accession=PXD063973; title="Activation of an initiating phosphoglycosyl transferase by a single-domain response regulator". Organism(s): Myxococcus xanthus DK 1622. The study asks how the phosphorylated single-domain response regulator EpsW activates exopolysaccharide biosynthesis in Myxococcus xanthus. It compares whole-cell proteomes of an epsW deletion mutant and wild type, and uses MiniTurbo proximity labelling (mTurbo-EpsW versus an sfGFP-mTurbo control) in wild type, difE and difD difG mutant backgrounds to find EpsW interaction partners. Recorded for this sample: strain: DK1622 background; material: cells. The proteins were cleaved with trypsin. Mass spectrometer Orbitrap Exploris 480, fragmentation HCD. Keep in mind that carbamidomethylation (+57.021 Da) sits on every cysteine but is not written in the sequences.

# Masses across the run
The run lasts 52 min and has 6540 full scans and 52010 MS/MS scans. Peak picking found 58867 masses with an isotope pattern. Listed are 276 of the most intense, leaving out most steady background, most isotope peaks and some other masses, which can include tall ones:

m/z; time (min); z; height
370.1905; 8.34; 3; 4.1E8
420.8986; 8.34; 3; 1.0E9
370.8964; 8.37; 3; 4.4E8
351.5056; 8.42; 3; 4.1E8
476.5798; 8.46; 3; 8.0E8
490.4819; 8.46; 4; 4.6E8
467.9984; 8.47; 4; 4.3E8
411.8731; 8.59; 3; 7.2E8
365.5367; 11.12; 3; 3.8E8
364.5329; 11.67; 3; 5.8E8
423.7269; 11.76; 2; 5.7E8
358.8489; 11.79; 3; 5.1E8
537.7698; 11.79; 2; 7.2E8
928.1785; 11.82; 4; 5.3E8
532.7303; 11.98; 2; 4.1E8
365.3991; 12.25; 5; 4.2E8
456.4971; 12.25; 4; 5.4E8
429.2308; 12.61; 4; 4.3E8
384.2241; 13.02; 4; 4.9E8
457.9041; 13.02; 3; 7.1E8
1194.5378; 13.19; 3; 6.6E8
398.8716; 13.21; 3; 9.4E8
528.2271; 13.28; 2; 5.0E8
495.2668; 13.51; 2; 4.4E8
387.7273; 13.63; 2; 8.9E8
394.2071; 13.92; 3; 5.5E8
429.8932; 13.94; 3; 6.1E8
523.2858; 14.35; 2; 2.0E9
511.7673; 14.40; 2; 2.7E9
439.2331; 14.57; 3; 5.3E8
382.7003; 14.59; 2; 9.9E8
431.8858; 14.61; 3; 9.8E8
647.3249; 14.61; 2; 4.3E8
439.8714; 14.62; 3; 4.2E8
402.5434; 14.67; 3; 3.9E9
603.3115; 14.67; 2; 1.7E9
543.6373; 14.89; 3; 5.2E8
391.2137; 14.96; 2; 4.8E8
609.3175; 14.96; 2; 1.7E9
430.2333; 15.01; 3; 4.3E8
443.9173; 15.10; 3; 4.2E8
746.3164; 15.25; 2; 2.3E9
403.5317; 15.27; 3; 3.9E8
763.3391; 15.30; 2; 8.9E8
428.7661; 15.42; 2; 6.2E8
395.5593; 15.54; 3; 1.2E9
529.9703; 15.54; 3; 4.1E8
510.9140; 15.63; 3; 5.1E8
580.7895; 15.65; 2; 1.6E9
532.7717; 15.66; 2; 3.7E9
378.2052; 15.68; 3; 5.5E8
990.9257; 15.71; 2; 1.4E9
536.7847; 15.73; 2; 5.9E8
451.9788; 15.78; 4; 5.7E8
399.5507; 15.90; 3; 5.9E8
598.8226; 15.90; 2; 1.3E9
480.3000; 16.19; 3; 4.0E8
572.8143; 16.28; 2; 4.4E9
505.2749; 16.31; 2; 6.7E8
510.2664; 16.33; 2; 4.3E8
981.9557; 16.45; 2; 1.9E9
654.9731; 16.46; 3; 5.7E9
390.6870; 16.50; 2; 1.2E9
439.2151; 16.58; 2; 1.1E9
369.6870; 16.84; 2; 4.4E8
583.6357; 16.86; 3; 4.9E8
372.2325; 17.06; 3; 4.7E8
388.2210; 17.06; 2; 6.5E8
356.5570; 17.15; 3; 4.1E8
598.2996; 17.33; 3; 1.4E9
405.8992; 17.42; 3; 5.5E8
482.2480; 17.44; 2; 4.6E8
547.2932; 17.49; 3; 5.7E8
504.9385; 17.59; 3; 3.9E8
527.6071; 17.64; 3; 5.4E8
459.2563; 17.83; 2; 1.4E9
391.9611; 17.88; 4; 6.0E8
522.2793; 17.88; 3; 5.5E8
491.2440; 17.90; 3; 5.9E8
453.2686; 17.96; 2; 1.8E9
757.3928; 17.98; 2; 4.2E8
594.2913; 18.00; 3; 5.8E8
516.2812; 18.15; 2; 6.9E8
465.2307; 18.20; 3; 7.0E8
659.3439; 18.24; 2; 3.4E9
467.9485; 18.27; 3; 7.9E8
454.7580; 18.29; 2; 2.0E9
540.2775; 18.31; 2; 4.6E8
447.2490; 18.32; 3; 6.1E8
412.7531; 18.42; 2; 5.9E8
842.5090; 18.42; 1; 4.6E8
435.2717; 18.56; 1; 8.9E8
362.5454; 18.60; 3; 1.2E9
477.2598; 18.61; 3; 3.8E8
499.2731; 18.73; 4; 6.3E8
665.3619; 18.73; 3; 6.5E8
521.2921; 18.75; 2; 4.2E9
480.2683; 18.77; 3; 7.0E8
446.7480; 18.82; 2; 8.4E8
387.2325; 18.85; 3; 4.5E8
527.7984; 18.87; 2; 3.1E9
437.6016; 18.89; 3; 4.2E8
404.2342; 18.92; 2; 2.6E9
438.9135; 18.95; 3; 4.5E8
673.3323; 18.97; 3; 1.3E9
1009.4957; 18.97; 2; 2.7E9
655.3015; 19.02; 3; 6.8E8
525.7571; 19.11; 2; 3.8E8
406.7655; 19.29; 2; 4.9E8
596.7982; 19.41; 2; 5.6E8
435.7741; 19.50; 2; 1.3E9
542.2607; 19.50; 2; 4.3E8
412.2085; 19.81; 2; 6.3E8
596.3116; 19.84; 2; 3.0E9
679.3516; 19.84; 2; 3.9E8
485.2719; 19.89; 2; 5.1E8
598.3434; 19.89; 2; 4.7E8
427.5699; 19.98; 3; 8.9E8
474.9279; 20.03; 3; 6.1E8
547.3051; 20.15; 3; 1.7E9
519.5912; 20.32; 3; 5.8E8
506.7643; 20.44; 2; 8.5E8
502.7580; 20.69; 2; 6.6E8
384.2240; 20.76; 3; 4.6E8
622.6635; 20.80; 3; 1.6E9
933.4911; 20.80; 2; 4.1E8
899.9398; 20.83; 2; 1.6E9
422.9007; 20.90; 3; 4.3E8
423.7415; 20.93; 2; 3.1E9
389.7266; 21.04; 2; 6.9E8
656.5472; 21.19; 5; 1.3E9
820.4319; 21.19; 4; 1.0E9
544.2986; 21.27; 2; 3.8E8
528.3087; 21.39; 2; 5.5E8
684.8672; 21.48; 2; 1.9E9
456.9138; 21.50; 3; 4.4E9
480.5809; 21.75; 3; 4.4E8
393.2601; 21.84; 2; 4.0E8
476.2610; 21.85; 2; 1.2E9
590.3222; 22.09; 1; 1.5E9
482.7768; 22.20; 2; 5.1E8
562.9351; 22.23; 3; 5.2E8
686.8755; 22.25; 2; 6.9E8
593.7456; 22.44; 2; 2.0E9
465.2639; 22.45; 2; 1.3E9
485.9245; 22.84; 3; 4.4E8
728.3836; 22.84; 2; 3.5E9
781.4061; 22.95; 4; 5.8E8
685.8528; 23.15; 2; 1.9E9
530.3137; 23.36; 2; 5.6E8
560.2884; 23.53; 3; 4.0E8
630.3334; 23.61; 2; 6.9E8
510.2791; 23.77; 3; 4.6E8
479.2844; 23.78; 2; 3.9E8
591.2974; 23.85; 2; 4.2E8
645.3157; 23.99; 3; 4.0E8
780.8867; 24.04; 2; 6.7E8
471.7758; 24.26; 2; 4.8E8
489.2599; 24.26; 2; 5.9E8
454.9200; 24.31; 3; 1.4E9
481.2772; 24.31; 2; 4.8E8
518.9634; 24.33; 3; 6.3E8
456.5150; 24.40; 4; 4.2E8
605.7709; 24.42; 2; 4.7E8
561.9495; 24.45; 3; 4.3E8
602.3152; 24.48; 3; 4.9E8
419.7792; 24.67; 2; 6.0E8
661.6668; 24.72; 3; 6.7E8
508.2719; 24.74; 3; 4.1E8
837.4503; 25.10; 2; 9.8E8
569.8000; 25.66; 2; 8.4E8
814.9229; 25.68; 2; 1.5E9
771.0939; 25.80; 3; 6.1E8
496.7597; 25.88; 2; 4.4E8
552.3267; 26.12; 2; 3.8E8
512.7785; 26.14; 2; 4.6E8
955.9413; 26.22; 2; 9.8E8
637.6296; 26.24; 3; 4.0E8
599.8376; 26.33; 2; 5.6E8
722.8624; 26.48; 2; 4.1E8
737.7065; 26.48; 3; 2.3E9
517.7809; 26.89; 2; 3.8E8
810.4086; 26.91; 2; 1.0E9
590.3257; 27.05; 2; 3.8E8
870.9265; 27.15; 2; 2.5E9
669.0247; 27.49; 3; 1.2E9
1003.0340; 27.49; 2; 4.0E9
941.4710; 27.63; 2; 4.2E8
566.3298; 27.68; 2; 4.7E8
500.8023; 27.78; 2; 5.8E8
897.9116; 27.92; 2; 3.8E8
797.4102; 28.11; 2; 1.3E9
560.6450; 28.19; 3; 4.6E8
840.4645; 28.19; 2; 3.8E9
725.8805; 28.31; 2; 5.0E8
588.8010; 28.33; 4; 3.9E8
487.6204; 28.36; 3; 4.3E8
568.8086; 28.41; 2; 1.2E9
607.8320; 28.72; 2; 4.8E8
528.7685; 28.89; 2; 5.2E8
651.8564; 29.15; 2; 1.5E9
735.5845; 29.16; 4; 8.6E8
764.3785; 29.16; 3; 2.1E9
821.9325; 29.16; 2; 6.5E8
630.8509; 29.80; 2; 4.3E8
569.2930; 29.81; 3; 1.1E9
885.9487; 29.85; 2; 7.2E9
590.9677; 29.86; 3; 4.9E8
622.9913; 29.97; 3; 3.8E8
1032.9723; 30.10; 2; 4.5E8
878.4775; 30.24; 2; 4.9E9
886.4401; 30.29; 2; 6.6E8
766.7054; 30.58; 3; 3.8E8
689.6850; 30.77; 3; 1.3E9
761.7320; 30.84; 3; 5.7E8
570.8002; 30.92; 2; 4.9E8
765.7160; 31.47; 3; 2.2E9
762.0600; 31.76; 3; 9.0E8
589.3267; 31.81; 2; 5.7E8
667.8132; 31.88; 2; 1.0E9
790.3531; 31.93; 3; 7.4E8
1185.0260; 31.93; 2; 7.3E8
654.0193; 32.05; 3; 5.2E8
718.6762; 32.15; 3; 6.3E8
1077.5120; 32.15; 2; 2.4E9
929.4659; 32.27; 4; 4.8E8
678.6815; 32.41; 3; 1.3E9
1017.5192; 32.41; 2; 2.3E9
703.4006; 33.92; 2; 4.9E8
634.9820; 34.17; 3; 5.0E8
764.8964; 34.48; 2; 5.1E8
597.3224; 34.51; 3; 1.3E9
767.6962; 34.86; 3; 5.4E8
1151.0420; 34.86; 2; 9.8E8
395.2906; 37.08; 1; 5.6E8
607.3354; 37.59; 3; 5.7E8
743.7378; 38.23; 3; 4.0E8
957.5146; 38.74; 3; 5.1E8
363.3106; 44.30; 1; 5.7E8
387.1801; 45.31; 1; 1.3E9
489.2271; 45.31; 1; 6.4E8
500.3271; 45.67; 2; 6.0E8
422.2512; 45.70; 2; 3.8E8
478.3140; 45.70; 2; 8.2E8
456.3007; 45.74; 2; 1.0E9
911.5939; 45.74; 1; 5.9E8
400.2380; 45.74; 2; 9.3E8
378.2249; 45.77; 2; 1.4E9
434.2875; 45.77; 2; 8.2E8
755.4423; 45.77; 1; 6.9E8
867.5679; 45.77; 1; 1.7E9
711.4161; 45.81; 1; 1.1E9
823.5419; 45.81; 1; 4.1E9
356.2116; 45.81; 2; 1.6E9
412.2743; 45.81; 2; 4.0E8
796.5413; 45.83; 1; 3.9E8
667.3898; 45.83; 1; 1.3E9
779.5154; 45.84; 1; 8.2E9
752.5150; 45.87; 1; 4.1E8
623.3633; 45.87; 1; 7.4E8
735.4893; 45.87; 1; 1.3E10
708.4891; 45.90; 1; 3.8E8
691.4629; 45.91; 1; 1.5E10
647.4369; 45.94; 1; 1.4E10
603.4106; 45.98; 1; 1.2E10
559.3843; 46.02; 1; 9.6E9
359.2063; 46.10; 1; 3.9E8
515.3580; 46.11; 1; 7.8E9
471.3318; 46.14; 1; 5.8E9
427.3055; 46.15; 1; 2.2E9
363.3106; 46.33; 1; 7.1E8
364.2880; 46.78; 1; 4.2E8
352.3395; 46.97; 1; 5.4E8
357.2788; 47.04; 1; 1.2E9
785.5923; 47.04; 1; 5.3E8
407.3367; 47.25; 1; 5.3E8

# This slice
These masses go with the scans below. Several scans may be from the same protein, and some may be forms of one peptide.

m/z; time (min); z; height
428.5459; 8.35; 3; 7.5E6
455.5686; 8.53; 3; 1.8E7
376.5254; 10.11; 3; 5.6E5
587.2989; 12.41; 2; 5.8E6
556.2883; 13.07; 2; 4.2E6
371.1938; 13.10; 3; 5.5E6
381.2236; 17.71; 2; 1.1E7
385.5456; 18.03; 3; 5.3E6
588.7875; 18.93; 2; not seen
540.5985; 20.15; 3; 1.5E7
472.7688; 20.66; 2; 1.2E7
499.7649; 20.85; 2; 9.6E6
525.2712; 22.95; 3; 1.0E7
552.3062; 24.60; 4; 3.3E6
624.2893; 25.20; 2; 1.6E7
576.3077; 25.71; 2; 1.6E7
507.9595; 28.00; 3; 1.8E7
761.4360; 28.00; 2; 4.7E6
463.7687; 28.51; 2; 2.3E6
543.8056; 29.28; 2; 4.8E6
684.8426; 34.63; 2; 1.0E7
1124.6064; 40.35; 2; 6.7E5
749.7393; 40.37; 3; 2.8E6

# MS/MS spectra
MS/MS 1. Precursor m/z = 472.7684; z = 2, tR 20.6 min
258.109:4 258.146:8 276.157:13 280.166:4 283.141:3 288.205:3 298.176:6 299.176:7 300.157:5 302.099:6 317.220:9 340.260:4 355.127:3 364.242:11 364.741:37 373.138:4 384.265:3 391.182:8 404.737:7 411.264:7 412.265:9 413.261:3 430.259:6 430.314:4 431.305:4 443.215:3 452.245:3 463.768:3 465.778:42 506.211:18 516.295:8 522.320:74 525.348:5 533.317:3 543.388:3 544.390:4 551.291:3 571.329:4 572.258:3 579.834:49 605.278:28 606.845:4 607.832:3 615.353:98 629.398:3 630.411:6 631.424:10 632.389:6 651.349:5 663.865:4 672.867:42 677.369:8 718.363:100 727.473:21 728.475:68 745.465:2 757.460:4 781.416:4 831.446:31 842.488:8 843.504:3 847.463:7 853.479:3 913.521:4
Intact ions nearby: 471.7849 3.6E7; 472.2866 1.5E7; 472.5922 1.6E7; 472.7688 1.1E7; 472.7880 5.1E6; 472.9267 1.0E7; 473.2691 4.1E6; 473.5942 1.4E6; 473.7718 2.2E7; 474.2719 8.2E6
What each peak is: 276.157 y2 +EK, 391.182 y3 +D, 506.211 y4 +D, 605.278 y5 +V, 718.363 y6 +L, 831.446 y7 +L, 340.260 b3 +ILL, 258.146 y2-H2O, 463.768 precursor-H2O^2, 443.215 internal LVDD
Sequence: ILLVDDEK (99%)
Another precursor seems to contribute: ADADLANIVTTRR (3+, m/z 472.59): 258.109 b3, 373.138 b4, 533.317 y4, 632.389 y5, 745.465 y6

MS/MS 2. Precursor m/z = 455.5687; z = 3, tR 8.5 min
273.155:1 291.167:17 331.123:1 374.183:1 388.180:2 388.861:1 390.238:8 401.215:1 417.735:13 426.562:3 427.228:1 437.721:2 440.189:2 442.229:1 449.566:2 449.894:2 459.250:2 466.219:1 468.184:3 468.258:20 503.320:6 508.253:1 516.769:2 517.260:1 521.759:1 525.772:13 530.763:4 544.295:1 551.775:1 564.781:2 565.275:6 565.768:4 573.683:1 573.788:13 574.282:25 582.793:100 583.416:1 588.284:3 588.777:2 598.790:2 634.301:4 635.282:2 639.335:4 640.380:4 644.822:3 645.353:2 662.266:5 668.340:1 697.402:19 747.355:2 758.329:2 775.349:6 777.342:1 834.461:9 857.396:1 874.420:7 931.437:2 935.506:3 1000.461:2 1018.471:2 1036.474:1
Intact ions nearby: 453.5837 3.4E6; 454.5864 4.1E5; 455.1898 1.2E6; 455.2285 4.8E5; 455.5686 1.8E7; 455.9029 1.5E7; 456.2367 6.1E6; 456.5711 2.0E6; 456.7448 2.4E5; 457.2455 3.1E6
What each peak is: 291.167 y3 +GSK, 390.238 y4 +V, 503.320 y5 +L, 640.380 y6 +H, 697.402 y7 +G, 834.461 y8 +H, 417.735 y8^2, 935.506 y9 +T, 468.258 y9^2, 525.772 y10^2 +D, 582.793 y11^2 +N, 639.335 y12^2 +I, 426.562 y12^3, 273.155 y3-H2O, 459.250 y9-H2O^2, 516.769 y10-H2O^2, 517.260 y10-NH3^2, 573.788 y11-H2O^2, 574.282 y11-NH3^2, 449.566 precursor-H2O^3, 449.894 precursor-NH3^3, 468.184 internal NDTH
Sequence: SINDTHGHLVGSK (99%)

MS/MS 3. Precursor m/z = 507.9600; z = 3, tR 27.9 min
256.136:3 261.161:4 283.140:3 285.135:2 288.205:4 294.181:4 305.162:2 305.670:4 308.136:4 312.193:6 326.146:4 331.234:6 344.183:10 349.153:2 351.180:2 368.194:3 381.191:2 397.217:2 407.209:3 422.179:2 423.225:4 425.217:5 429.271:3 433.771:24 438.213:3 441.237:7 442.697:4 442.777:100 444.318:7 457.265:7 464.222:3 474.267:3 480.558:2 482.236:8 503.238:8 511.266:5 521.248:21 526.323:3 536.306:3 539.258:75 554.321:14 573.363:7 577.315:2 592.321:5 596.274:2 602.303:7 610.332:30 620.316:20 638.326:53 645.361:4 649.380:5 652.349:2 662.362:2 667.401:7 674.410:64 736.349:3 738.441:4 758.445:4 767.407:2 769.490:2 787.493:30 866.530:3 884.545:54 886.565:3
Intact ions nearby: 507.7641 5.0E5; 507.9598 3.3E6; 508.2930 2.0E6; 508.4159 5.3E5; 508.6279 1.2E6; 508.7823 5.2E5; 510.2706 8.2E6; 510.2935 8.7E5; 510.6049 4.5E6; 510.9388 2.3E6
What each peak is: 331.234 y3 +IAK, 444.318 y4 +L, 573.363 y5 +E, 674.410 y6 +T, 787.493 y7 +L, 884.545 y8 +P, 442.777 y8^2, 326.146 b3 +HST, 425.217 b4 +V, 482.236 b5 +G, 539.258 b6 +G, 638.326 b7 +V, 368.194 b8^2 +P, 769.490 y7-H2O, 866.530 y8-H2O, 433.771 y8-H2O^2, 308.136 b3-H2O, 464.222 b5-H2O, 521.248 b6-H2O, 620.316 b7-H2O, 397.217 a4, 511.266 a6, 610.332 a7, 294.181 internal PLT-H2O, 312.193 internal PLT, 344.183 internal LTE, 441.237 internal PLTE, 457.265 internal LTEL, 554.321 internal PLTEL, 667.401 internal PLTELI
Sequence: HSTVGGVPLTELIAK (99%)

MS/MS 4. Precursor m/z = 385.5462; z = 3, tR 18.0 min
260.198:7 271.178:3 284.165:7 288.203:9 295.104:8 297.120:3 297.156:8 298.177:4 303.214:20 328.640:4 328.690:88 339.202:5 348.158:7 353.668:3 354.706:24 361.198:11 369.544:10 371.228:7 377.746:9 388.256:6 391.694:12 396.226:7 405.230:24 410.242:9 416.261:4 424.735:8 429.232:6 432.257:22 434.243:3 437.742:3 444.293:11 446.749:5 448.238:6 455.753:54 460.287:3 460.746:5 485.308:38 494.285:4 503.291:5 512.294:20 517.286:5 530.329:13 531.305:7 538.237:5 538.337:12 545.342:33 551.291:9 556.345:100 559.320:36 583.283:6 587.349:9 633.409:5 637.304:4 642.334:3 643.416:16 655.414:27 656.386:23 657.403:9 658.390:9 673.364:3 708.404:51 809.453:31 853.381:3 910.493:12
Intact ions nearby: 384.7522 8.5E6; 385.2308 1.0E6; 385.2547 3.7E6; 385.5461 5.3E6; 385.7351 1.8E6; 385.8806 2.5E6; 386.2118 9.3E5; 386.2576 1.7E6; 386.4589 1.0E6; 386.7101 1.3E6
What each peak is: 303.214 y2 +KR, 432.257 y3 +E, 545.342 y4 +L, 708.404 y5 +Y, 354.706 y5^2, 809.453 y6 +T, 405.230 y6^2, 910.493 y7 +T, 455.753 y7^2, 512.294 y8^2 +I, 396.226 y6-H2O^2, 446.749 y7-H2O^2, 503.291 y8-H2O^2, 371.228 internal LEK
Sequence: MITTYLEKR (99%)

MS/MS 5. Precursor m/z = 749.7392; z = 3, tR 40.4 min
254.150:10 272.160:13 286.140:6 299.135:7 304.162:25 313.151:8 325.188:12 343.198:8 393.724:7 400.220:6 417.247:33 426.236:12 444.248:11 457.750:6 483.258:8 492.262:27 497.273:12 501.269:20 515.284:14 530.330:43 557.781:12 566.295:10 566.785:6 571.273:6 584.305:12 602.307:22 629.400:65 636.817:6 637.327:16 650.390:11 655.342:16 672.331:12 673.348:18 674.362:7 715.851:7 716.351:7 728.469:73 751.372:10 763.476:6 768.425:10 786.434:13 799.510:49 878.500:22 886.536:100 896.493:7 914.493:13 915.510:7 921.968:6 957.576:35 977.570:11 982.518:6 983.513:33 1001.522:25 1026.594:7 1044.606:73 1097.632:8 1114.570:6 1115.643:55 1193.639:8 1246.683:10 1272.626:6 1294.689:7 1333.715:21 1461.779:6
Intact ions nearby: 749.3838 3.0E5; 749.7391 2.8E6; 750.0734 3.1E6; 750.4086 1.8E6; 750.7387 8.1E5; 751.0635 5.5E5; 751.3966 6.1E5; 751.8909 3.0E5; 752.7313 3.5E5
What each peak is: 304.162 y2 +ER, 417.247 y3 +L, 530.330 y4 +L, 629.400 y5 +V, 728.469 y6 +V, 799.510 y7 +A, 886.536 y8 +S, 957.576 y9 +A, 1044.606 y10 +S, 1115.643 y11 +A, 1246.683 y12 +M, 1333.715 y13 +S, 1461.779 y14 +Q, 272.160 b3 +LAS, 343.198 b4 +A, 444.248 b5 +T, 515.284 b6 +A, 602.307 b7 +S, 673.348 b8 +A, 786.434 b9 +L, 914.493 b10 +Q, 1001.522 b11 +S, 400.220 y3-NH3, 1026.594 y10-H2O, 1097.632 y11-H2O, 254.150 b3-H2O, 325.188 b4-H2O, 426.236 b5-H2O, 497.273 b6-H2O, 584.305 b7-H2O, 655.342 b8-H2O, 768.425 b9-H2O, 896.493 b10-H2O, 983.513 b11-H2O, 1114.570 b12-H2O, 1272.626 b14-H2O
Sequence: LASATASALQSMASASAVVLLER (99%)
Another precursor seems to contribute: ADVPASLSDVTSEVDIYNLLK (3+, m/z 750.39): 286.140 b3, 650.390 y5, 763.476 y6, 878.500 y7, 977.570 y8, 1193.639 y10, 1294.689 y11

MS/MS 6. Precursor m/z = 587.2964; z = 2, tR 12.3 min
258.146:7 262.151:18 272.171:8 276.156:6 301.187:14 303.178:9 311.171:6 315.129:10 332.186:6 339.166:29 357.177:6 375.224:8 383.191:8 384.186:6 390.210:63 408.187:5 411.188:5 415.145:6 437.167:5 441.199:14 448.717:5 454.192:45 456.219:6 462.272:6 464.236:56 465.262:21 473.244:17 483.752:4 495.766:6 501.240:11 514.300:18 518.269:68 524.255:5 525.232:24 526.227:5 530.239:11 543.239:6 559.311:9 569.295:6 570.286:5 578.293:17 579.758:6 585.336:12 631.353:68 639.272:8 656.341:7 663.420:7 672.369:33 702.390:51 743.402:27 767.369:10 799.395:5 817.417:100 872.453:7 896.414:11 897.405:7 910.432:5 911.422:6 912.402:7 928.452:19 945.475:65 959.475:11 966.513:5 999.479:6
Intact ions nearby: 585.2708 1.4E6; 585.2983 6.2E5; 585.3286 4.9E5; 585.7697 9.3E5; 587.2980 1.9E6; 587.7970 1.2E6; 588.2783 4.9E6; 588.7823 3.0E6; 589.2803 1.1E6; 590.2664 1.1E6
What each peak is: 303.178 y2 +QR, 390.210 y3 +S, 518.269 y4 +Q, 631.353 y5 +L, 702.390 y6 +A, 817.417 y7 +D, 945.475 y8 +Q, 473.244 y8^2, 357.177 b3 +EVQ, 543.239 b5 +DA, 999.479 b9, 501.240 y4-NH3, 928.452 y8-NH3, 464.236 y8-H2O^2, 339.166 b3-H2O, 454.192 b4-H2O, 525.232 b5-H2O, 578.293 precursor-H2O^2, 315.129 internal QDA
Sequence: EVQDALQSQR (99%)
Another precursor seems to contribute: ESSEASAPLER (2+, m/z 588.28): 514.300 y4, 585.336 y5, 672.369 y6, 743.402 y7, 872.453 y8, 959.475 y9

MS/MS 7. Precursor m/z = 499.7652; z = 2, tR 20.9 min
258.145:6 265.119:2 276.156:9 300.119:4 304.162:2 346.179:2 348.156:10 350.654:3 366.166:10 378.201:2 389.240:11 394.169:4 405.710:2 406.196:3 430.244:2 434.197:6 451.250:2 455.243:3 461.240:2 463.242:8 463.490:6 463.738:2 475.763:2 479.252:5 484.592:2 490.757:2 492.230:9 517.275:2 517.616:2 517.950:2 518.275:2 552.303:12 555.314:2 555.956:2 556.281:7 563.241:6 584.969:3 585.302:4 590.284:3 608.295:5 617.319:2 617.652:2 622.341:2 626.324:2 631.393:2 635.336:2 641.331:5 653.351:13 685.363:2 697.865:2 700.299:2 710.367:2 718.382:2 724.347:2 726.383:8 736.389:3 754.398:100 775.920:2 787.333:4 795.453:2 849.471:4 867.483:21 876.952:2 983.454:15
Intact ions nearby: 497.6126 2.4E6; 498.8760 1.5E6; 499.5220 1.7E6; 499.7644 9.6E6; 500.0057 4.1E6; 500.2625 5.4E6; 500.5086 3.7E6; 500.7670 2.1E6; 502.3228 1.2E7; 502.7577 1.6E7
Relative to scan 4, the neutral mass is about 156.10 Da lighter. Shifted by that mass: that scan's y3 to 276.156 (y2 here), y4 to 389.240 (y3 here), y5 to 552.303 (y4 here), y6 to 653.351 (y5 here), y7 to 754.398 (y6 here).
What each peak is: 276.156 y2 +EK, 389.240 y3 +L, 552.303 y4 +Y, 653.351 y5 +T, 754.398 y6 +T, 867.483 y7 +I, 346.179 b3 +MIT, 258.145 y2-H2O, 635.336 y5-H2O, 736.389 y6-H2O, 849.471 y7-H2O, 490.757 precursor-H2O^2, 265.119 internal TY, 348.156 internal TTY-H2O, 366.166 internal TTY, 378.201 internal TYL, 406.196 internal YLE, 479.252 internal ITTY
Sequence: MITTYLEK (99%)

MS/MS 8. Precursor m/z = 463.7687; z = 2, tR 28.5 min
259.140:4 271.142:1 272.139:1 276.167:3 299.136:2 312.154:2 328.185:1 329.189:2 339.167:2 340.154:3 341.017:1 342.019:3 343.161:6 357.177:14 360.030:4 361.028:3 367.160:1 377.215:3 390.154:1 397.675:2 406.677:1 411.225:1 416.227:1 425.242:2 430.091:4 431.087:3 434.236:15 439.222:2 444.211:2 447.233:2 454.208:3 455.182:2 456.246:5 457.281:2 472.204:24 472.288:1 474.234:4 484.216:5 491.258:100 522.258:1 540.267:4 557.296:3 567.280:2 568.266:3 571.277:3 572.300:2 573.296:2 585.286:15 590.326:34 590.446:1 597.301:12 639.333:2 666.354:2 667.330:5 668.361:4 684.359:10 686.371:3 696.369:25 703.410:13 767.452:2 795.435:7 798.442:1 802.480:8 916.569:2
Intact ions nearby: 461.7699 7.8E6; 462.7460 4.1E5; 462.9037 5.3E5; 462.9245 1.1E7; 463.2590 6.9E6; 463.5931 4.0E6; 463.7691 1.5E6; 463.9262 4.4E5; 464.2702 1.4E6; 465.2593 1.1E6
What each peak is: no ion series assigned
Sequence: no confident match
Several fragments fit a peptide of similar m/z: DLNEIVLVGGTTR (3+, m/z 462.92): 276.167 y2, 343.161 b3, 377.215 y3, 434.236 y4, 472.204 b4, 491.258 y5, 585.286 b5, 590.326 y6, 684.359 b6, 703.410 y7, 802.480 y8

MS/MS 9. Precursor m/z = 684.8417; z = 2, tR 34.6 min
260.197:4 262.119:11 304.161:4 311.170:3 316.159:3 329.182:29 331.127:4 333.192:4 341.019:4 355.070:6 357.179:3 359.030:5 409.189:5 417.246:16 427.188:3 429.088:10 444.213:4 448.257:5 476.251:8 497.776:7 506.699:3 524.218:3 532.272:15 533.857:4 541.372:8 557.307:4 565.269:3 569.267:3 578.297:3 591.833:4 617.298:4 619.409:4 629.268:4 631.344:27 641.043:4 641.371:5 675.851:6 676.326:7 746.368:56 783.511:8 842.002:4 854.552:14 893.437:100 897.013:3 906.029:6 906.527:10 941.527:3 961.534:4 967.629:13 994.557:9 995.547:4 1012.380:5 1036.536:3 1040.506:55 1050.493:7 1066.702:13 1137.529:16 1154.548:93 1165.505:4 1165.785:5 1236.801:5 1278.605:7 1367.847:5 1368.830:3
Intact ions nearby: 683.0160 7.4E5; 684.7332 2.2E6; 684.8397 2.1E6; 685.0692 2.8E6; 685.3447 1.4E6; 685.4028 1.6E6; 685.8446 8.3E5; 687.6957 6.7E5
What each peak is: 304.161 y2 +ER, 417.246 y3 +L, 532.272 y4 +D, 631.344 y5 +V, 746.368 y6 +D, 893.437 y7 +F, 1040.506 y8 +F, 1154.548 y9 +N, 329.182 b3 +TLN, 476.251 b4 +F, 1137.529 y9-NH3, 569.267 y9-NH3^2, 311.170 b3-H2O, 448.257 a4, 676.326 precursor-NH3^2, 262.119 internal NF, 409.189 internal NFF, 524.218 internal NFFD
Sequence: TLNFFDVDLER (99%)
Another precursor seems to contribute: LQQSDIMAVVLANKPAIIK (3+, m/z 684.73): 260.197 y2, 541.372 y5, 783.511 y7, 854.552 y8, 967.629 y9, 1066.702 y10, 1236.801 y12, 1367.847 y13

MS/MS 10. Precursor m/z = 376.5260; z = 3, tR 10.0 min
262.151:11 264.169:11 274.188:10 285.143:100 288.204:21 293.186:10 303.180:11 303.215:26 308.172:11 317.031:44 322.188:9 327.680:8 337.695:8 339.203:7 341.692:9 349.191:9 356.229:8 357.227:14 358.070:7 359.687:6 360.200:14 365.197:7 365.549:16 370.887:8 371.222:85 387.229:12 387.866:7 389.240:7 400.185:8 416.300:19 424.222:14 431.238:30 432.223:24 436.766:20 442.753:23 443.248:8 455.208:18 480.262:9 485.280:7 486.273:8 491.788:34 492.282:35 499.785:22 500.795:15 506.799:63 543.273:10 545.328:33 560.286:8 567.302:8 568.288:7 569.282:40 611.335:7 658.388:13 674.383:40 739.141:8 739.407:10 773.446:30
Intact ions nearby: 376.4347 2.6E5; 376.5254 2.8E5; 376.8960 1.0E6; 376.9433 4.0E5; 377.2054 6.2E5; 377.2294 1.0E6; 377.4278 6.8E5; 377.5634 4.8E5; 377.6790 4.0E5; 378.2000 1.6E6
What each peak is: 303.180 y2 +QR, 360.200 y3 +G, 431.238 y4 +A, 560.286 y5 +E, 308.172 b3 +HVA, 455.208 b4 +M(ox), 568.288 b5 +L
Sequence: HVAM(ox)LEAGQR (90%)

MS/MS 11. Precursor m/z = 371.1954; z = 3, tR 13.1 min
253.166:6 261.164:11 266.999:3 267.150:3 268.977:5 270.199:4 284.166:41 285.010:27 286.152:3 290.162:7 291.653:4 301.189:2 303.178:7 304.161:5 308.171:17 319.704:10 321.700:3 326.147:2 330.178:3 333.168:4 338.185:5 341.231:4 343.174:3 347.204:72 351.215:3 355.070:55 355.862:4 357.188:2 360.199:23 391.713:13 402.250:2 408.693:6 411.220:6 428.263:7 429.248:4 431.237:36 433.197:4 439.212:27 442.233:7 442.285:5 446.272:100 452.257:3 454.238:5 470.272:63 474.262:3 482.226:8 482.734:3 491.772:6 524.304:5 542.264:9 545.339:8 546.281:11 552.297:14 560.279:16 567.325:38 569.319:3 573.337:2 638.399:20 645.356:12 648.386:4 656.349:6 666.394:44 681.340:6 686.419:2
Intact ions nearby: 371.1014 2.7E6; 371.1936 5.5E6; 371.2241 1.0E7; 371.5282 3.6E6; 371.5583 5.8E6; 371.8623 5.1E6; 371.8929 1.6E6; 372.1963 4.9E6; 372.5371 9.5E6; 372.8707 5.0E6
Against scan 10, this peptide measures about 15.99 Da lighter. Shared peaks include that scan's b3, y2, y3, y4 and y5. Moved by the same mass: that scan's b4 to 439.212, b5 to 552.297.
What each peak is: 303.178 y2 +QR, 360.199 y3 +G, 431.237 y4 +A, 560.279 y5 +E, 308.171 b3 +HVA, 439.212 b4 +M, 552.297 b5 +L, 681.340 b6 +E, 286.152 y2-NH3, 343.174 y3-NH3, 542.264 y5-H2O, 290.162 b3-H2O, 411.220 a4, 524.304 a5
Sequence: HVAMLEAGQR (99%)
Another precursor seems to contribute: LRAEPVVTAR (3+, m/z 371.23): 341.231 b3, 347.204 y3, 446.272 y4, 470.272 b4, 545.339 y5, 567.325 b5, 666.394 b6

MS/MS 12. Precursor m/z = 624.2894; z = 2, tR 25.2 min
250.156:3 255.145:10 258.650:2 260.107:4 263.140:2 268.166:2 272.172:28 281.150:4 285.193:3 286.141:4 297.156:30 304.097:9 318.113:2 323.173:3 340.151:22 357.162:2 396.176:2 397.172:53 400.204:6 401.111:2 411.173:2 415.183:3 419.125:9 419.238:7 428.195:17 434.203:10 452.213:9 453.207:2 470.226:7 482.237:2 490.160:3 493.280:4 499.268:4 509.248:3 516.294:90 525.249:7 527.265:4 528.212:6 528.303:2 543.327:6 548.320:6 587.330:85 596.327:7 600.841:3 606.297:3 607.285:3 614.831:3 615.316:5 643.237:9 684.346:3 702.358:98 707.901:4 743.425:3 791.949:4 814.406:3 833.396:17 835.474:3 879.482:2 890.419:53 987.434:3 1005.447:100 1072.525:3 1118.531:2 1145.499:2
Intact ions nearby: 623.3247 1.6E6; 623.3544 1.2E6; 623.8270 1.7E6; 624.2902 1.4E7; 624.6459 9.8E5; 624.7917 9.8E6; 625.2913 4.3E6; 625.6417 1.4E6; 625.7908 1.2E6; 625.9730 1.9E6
What each peak is: 272.172 y2 +PR, 419.238 y3 +F, 516.294 y4 +P, 587.330 y5 +A, 702.358 y6 +D, 833.396 y7 +M, 890.419 y8 +G, 1005.447 y9 +D, 1118.531 y10 +L, 415.183 b4, 255.145 y2-NH3, 499.268 y4-NH3, 684.346 y6-H2O, 987.434 y9-H2O, 340.151 b3-H2O, 397.172 b4-H2O, 528.212 b5-H2O, 643.237 b6-H2O, 286.141 internal LDG, 304.097 internal DGM, 318.113 internal MDA, 419.125 internal DGMD
Sequence: ELDGMDAPFPR (99%)

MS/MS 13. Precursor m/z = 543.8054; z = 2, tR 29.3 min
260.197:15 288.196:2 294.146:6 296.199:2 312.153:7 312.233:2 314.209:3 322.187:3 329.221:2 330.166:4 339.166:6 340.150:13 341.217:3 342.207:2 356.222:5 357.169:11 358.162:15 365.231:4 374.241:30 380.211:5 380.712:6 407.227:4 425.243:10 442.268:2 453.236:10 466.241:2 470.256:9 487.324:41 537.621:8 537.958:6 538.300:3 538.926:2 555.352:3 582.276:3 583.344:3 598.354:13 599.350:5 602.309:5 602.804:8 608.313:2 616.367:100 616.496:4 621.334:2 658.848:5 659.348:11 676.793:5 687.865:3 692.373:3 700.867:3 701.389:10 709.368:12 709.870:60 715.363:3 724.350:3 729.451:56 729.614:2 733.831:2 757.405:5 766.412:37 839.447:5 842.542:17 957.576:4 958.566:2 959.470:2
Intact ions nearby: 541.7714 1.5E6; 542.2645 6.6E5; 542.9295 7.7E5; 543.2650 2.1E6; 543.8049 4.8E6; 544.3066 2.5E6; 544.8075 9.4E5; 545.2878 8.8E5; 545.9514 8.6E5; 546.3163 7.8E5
What each peak is: 260.197 y2 +LK, 374.241 y3 +N, 487.324 y4 +I, 616.367 y5 +E, 729.451 y6 +L, 365.231 y6^2, 842.542 y7 +L, 957.576 y8 +D, 358.162 b3 +EDL, 598.354 y5-H2O, 356.222 y6-H2O^2, 340.150 b3-H2O, 453.236 b4-H2O, 582.276 b5-H2O, 330.166 a3, 341.217 internal INL
Sequence: EDLLEINLK (99%)

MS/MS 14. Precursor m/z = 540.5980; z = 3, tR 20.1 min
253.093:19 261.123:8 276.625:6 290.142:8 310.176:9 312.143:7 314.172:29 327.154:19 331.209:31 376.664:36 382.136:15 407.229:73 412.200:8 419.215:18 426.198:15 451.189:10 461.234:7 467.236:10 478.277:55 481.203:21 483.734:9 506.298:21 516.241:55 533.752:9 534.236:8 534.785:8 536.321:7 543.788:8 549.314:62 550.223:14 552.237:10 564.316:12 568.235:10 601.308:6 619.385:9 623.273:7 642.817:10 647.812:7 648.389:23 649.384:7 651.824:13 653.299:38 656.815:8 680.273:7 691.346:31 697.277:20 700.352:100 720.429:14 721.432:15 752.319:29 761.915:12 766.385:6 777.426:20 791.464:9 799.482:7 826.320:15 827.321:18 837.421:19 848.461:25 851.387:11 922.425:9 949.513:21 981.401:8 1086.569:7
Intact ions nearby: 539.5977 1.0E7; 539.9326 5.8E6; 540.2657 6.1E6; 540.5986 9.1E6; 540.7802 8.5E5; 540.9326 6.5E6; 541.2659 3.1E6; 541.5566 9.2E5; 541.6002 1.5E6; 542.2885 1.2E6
What each peak is: 331.209 y3 +VGR, 478.277 y4 +F, 549.314 y5 +A, 648.389 y6 +V, 777.426 y7 +E, 848.461 y8 +A, 949.513 y9 +T, 1086.569 y10 +H, 543.788 y10^2, 601.308 y11^2 +D, 651.824 y12^2 +T, 700.352 y13^2 +P, 467.236 y13^3, 534.785 y10-H2O^2, 642.817 y12-H2O^2, 691.346 y13-H2O^2, 552.237 internal PTDHT
Sequence: GYPTDHTAEVAFVGR (99%)
Another precursor seems to contribute: HDEVSEEATLVPYK (3+, m/z 539.60): 253.093 b2, 310.176 y2, 382.136 b3, 407.229 y3, 481.203 b4, 506.298 y4, 568.235 b5, 619.385 y5, 697.277 b6, 720.429 y6, 791.464 y7, 826.320 b7

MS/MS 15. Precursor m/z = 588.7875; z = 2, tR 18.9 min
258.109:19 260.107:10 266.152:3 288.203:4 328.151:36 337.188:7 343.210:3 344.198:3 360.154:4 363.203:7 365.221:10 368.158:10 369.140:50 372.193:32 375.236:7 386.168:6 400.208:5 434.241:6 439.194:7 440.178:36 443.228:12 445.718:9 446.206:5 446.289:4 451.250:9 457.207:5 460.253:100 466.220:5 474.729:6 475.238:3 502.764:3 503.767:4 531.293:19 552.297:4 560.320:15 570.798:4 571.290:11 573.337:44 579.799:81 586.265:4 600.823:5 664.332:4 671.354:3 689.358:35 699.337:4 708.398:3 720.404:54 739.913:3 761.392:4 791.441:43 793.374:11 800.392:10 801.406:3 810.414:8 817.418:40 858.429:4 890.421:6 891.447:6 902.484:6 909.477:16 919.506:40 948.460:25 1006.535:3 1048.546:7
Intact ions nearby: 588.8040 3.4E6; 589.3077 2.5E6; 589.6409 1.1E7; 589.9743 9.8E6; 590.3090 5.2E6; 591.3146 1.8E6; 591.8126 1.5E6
What each peak is: 288.203 y2 +LR, 375.236 y3 +S, 560.320 y5 +NA, 689.358 y6 +E, 817.418 y7 +Q, 948.460 y8 +M, 474.729 y8^2, 360.154 b3 +DLM, 671.354 y6-H2O, 800.392 y7-NH3, 400.208 y7-H2O^2, 466.220 y8-NH3^2
Sequence: DLMQENASLR (99%)
Another precursor seems to contribute: QEQAFLPSTR (2+, m/z 588.80): 258.109 b2, 386.168 b3, 457.207 b4, 460.253 y4, 573.337 y5, 720.404 y6, 791.441 y7, 919.506 y8, 1048.546 y9

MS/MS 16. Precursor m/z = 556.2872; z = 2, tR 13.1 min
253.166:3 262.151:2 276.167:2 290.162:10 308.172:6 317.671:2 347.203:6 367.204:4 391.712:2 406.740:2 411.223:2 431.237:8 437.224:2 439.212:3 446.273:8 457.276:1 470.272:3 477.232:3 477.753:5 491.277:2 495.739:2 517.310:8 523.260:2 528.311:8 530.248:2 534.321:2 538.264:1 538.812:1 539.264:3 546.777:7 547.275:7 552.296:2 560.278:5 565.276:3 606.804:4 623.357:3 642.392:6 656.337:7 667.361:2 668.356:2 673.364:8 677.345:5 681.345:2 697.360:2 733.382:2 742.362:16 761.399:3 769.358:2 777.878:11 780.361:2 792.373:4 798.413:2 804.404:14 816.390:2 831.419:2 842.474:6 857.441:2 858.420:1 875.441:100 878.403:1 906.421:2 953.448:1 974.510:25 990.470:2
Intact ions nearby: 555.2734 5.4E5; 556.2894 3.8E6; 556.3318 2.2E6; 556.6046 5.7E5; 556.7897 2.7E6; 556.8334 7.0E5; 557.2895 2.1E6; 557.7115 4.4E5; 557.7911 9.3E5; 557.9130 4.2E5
Same neutral mass as scan 11, at another charge and at about the same time. The peaks in common include that scan's b3, b4, b5, b6, y4 and y5.
What each peak is: 431.237 y4, 560.278 y5 +E, 673.364 y6 +L, 804.404 y7 +M, 875.441 y8 +A, 974.510 y9 +V, 308.172 b3 +HVA, 439.212 b4 +M, 552.296 b5 +L, 681.345 b6 +E, 656.337 y6-NH3, 858.420 y8-NH3, 290.162 b3-H2O
Sequence: HVAMLEAGQR (99%)
Another precursor seems to contribute: LEGHAGPVNDCAVTAR (3+, m/z 556.27): 347.203 y3, 446.273 y4, 517.310 y5, 565.276 b6, 677.345 y6, 761.399 b8, 792.373 y7, 990.470 b10

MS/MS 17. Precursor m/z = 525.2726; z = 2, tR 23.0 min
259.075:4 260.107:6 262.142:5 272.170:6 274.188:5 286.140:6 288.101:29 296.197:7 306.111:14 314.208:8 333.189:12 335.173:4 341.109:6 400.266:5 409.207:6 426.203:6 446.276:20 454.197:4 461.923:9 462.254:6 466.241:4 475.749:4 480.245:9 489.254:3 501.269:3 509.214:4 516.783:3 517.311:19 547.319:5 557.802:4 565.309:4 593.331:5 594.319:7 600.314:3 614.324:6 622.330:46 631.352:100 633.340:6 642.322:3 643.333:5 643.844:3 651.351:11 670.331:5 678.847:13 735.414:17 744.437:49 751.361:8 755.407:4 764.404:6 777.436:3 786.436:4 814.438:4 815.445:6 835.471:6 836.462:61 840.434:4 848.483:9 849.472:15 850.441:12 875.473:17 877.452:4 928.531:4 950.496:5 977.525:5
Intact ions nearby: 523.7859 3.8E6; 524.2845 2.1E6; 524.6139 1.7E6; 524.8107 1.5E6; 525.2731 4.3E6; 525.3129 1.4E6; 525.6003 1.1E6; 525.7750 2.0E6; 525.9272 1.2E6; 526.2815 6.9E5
What each peak is: 333.189 y3 +TGR, 446.276 y4 +L, 517.311 y5 +A, 631.352 y6 +N, 744.437 y7 +I, 875.473 y8 +M, 306.111 b3 +SSM, 614.324 y6-NH3, 288.101 b3-H2O
Sequence: SSMINALTGR (99%)

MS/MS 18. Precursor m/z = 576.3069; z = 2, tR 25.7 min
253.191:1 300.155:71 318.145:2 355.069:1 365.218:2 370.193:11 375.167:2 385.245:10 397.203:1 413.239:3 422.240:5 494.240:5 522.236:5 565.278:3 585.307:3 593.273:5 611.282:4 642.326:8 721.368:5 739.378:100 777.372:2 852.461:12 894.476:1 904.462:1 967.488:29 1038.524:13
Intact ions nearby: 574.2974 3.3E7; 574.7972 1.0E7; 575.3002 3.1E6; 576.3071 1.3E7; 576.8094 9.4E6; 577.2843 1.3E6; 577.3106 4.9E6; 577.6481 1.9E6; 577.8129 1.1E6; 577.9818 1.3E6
What each peak is: 365.218 y3 +FAK, 422.240 y4 +G, 585.307 y5 +Y, 642.326 y6 +G, 739.378 y7 +P, 370.193 y7^2, 852.461 y8 +L, 967.488 y9 +D, 1038.524 y10 +A, 300.155 b3 +LAD, 413.239 b4 +L, 385.245 a4, 318.145 internal PGY, 375.167 internal PGYG, 522.236 internal PGYGF, 593.273 internal PGYGFA
Sequence: LADLPGYGFAK (99%)

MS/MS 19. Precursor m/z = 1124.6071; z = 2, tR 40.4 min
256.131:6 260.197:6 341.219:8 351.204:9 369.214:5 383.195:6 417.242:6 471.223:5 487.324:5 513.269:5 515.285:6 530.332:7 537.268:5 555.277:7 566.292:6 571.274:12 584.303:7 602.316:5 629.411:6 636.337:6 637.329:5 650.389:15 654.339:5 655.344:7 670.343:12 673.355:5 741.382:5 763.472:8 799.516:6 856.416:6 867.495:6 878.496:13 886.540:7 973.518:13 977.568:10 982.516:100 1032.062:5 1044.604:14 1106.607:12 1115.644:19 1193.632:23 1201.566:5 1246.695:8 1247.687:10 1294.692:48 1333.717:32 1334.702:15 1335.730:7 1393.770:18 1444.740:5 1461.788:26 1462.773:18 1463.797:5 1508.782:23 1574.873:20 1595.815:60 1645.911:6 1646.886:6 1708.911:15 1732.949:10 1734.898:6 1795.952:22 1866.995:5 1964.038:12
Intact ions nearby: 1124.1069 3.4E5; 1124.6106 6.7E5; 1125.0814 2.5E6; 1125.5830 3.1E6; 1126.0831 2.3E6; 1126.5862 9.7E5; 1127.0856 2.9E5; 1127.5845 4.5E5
What each peak is: 417.242 y3 +LER, 530.332 y4 +L, 629.411 y5 +V, 799.516 y7 +AV, 886.540 y8 +S, 1044.604 y10 +SA, 1115.644 y11 +A, 1246.695 y12 +M, 1333.717 y13 +S, 1461.788 y14 +Q, 1574.873 y15 +L, 1645.911 y16 +A, 1732.949 y17 +S, 1032.062 y21^2, 515.285 b6, 602.316 b7 +S, 673.355 b8 +A, 1444.740 y14-NH3, 584.303 b7-H2O, 655.344 b8-H2O
Sequence: LASATASALQSMASASAVVLLER selected as M+1 (99%)

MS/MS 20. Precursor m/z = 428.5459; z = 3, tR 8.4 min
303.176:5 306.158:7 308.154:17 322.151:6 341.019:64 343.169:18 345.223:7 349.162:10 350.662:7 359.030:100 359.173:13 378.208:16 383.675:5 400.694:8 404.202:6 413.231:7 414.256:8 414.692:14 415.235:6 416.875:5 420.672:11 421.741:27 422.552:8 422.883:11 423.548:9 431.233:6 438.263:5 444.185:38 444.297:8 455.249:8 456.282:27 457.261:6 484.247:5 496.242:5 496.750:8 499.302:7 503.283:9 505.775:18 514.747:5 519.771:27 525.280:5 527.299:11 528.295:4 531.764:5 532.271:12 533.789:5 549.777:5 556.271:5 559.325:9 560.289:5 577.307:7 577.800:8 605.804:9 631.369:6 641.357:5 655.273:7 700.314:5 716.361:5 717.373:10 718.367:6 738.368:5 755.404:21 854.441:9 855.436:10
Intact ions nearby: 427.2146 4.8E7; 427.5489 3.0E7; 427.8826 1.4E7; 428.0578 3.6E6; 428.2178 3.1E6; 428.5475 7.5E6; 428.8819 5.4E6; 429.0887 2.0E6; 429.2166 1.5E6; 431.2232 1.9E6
What each peak is: 345.223 y3 +VAR, 444.297 y4 +V, 559.325 y5 +D, 533.789 y9^2, 420.672 b7^2, 525.280 y9-NH3^2
Sequence: GCVRDHDVVAR (90%)

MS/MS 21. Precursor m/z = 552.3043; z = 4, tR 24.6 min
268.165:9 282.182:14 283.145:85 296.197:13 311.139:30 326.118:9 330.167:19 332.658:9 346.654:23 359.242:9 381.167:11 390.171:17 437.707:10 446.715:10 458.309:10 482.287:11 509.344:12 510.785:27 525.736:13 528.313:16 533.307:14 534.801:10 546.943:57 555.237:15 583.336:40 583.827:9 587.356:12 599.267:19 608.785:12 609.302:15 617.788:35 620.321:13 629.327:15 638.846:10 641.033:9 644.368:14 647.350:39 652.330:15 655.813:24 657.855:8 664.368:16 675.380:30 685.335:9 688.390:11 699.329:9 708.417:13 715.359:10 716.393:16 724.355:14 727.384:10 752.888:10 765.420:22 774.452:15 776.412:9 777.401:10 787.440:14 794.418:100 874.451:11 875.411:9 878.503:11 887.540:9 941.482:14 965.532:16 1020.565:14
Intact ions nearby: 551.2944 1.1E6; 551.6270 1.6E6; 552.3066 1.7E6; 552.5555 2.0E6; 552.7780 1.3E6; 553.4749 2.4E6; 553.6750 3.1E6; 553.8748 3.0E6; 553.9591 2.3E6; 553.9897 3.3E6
What each peak is: 482.287 y4, 1020.565 y9, 510.785 y9^2, 644.368 y12^2 +PVA, 708.417 y13^2 +K
Sequence: SGAAEYLVKPVAPEALQHAVR (90%)
Another precursor seems to contribute: YFFNSSIAR (2+, m/z 552.78): 311.139 b2, 359.242 y3, 533.307 y5, 647.350 y6, 794.418 y7

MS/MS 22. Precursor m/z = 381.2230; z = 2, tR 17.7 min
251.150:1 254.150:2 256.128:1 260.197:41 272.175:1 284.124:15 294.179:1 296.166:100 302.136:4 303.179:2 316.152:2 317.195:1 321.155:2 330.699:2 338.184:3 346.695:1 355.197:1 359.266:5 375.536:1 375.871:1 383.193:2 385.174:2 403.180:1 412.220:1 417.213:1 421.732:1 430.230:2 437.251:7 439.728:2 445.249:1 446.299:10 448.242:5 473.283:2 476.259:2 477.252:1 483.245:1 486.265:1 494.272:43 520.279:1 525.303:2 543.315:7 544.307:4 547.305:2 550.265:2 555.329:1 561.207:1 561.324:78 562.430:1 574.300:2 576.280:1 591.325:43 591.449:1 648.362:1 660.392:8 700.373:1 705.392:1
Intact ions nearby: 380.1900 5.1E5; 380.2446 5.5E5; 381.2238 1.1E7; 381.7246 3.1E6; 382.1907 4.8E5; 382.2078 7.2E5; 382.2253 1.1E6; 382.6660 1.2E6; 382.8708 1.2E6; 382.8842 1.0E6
What each peak is: 260.197 y2 +KL, 359.266 y3 +V, 446.299 y4 +S, 561.324 y5 +D, 660.392 y6 +V, 330.699 y6^2, 316.152 b3 +TVD, 403.180 b4 +S, 543.315 y5-H2O, 385.174 b4-H2O, 284.124 internal VDS-H2O, 302.136 internal VDS, 430.230 internal DSVK
Sequence: TVDSVKL (98%)

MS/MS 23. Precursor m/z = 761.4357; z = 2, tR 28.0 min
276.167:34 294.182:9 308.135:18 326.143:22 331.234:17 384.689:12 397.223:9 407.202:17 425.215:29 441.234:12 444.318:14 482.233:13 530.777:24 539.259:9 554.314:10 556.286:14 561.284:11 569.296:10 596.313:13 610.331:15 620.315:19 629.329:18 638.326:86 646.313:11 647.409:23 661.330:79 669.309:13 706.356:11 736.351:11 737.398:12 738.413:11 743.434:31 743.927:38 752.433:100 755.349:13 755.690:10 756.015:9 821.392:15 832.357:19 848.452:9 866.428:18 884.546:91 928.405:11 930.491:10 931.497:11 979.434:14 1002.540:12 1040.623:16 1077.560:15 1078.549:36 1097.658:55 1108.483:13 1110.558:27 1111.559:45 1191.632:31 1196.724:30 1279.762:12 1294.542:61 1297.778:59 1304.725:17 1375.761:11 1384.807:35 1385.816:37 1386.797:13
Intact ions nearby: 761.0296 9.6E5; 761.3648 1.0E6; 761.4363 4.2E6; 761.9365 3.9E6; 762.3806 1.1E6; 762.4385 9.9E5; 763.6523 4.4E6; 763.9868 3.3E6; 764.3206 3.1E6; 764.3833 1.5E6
Same neutral mass as scan 3, at another charge and at about the same time. Shared peaks include scan 3's b3, b4, b5, b6, b7, y3, y4 and y8.
What each peak is: 331.234 y3 +IAK, 444.318 y4 +L, 884.546 y8, 1040.623 y10 +GV, 1097.658 y11 +G, 1196.724 y12 +V, 1297.778 y13 +T, 1384.807 y14 +S, 326.143 b3 +HST, 425.215 b4 +V, 482.233 b5 +G, 539.259 b6 +G, 638.326 b7 +V, 848.452 b9 +PL, 1078.549 b11 +TE, 1191.632 b12 +L, 596.313 b12^2, 1304.725 b13 +I, 1375.761 b14 +A, 1279.762 y13-H2O, 308.135 b3-H2O, 407.202 b4-H2O, 620.315 b7-H2O, 931.497 b10-H2O, 530.777 b11-H2O^2, 610.331 a7, 752.433 precursor-H2O^2, 441.234 internal PLTE, 1385.816 y14 isotope
Sequence: HSTVGGVPLTELIAK (99%)

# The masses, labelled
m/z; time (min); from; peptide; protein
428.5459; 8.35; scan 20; GCVRDHDVVAR; diguanylate cyclase (Q1D3Y9)
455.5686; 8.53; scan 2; SINDTHGHLVGSK; diguanylate cyclase (Q1D3Y9)
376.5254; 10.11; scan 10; HVAM(ox)LEAGQR; diguanylate cyclase (Q1D3Y9)
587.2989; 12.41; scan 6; EVQDALQSQR; diguanylate cyclase (Q1D3Y9)
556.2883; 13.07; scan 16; HVAMLEAGQR; diguanylate cyclase (Q1D3Y9)
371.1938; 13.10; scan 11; HVAMLEAGQR; diguanylate cyclase (Q1D3Y9)
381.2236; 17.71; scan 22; TVDSVKL; mdh
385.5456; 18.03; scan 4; MITTYLEKR; engB
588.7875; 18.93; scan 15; DLMQENASLR; diguanylate cyclase (Q1D3Y9)
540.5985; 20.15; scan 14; GYPTDHTAEVAFVGR; engB
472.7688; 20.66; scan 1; ILLVDDEK; diguanylate cyclase (Q1D3Y9)
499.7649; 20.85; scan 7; MITTYLEK; engB
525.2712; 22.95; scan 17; SSMINALTGR; engB
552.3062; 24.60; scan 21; SGAAEYLVKPVAPEALQHAVR; diguanylate cyclase (Q1D3Y9)
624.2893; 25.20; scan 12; ELDGMDAPFPR; diguanylate cyclase (Q1D3Y9)
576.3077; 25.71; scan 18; LADLPGYGFAK; engB
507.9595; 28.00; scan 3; HSTVGGVPLTELIAK; mdh
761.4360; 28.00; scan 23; HSTVGGVPLTELIAK; mdh
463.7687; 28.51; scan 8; unknown; -
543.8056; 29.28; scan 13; EDLLEINLK; mdh
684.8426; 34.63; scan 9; TLNFFDVDLER; engB
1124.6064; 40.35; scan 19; LASATASALQSMASASAVVLLER selected as M+1; diguanylate cyclase (Q1D3Y9)
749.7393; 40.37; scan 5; LASATASALQSMASASAVVLLER; diguanylate cyclase (Q1D3Y9)

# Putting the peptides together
- Scans 1, 2, 5, 6, 10, 11, 12, 15, 16, 19, 20 and 21: 9 peptides of diguanylate cyclase (MXAN_4463, Q1D3Y9). These scans cover residues 4-11, 94-114, 121-130, 132-141, 151-173, 211-221, 298-307, 321-333 and 344-354 of its 457 residues.
- Scans 3, 13, 22 and 23: 3 peptides of Malate dehydrogenase (mdh, Q6ZZC6). These scans cover residues 95-103, 191-205 and 308-314 of its 314 residues.
- Scans 4, 7, 9, 14, 17 and 18: 6 peptides of Probable GTP-binding protein EngB (engB, Q1D7Z0). These scans cover residues 18-32, 38-47, 62-72, 81-91 and 103-111 of its 206 residues.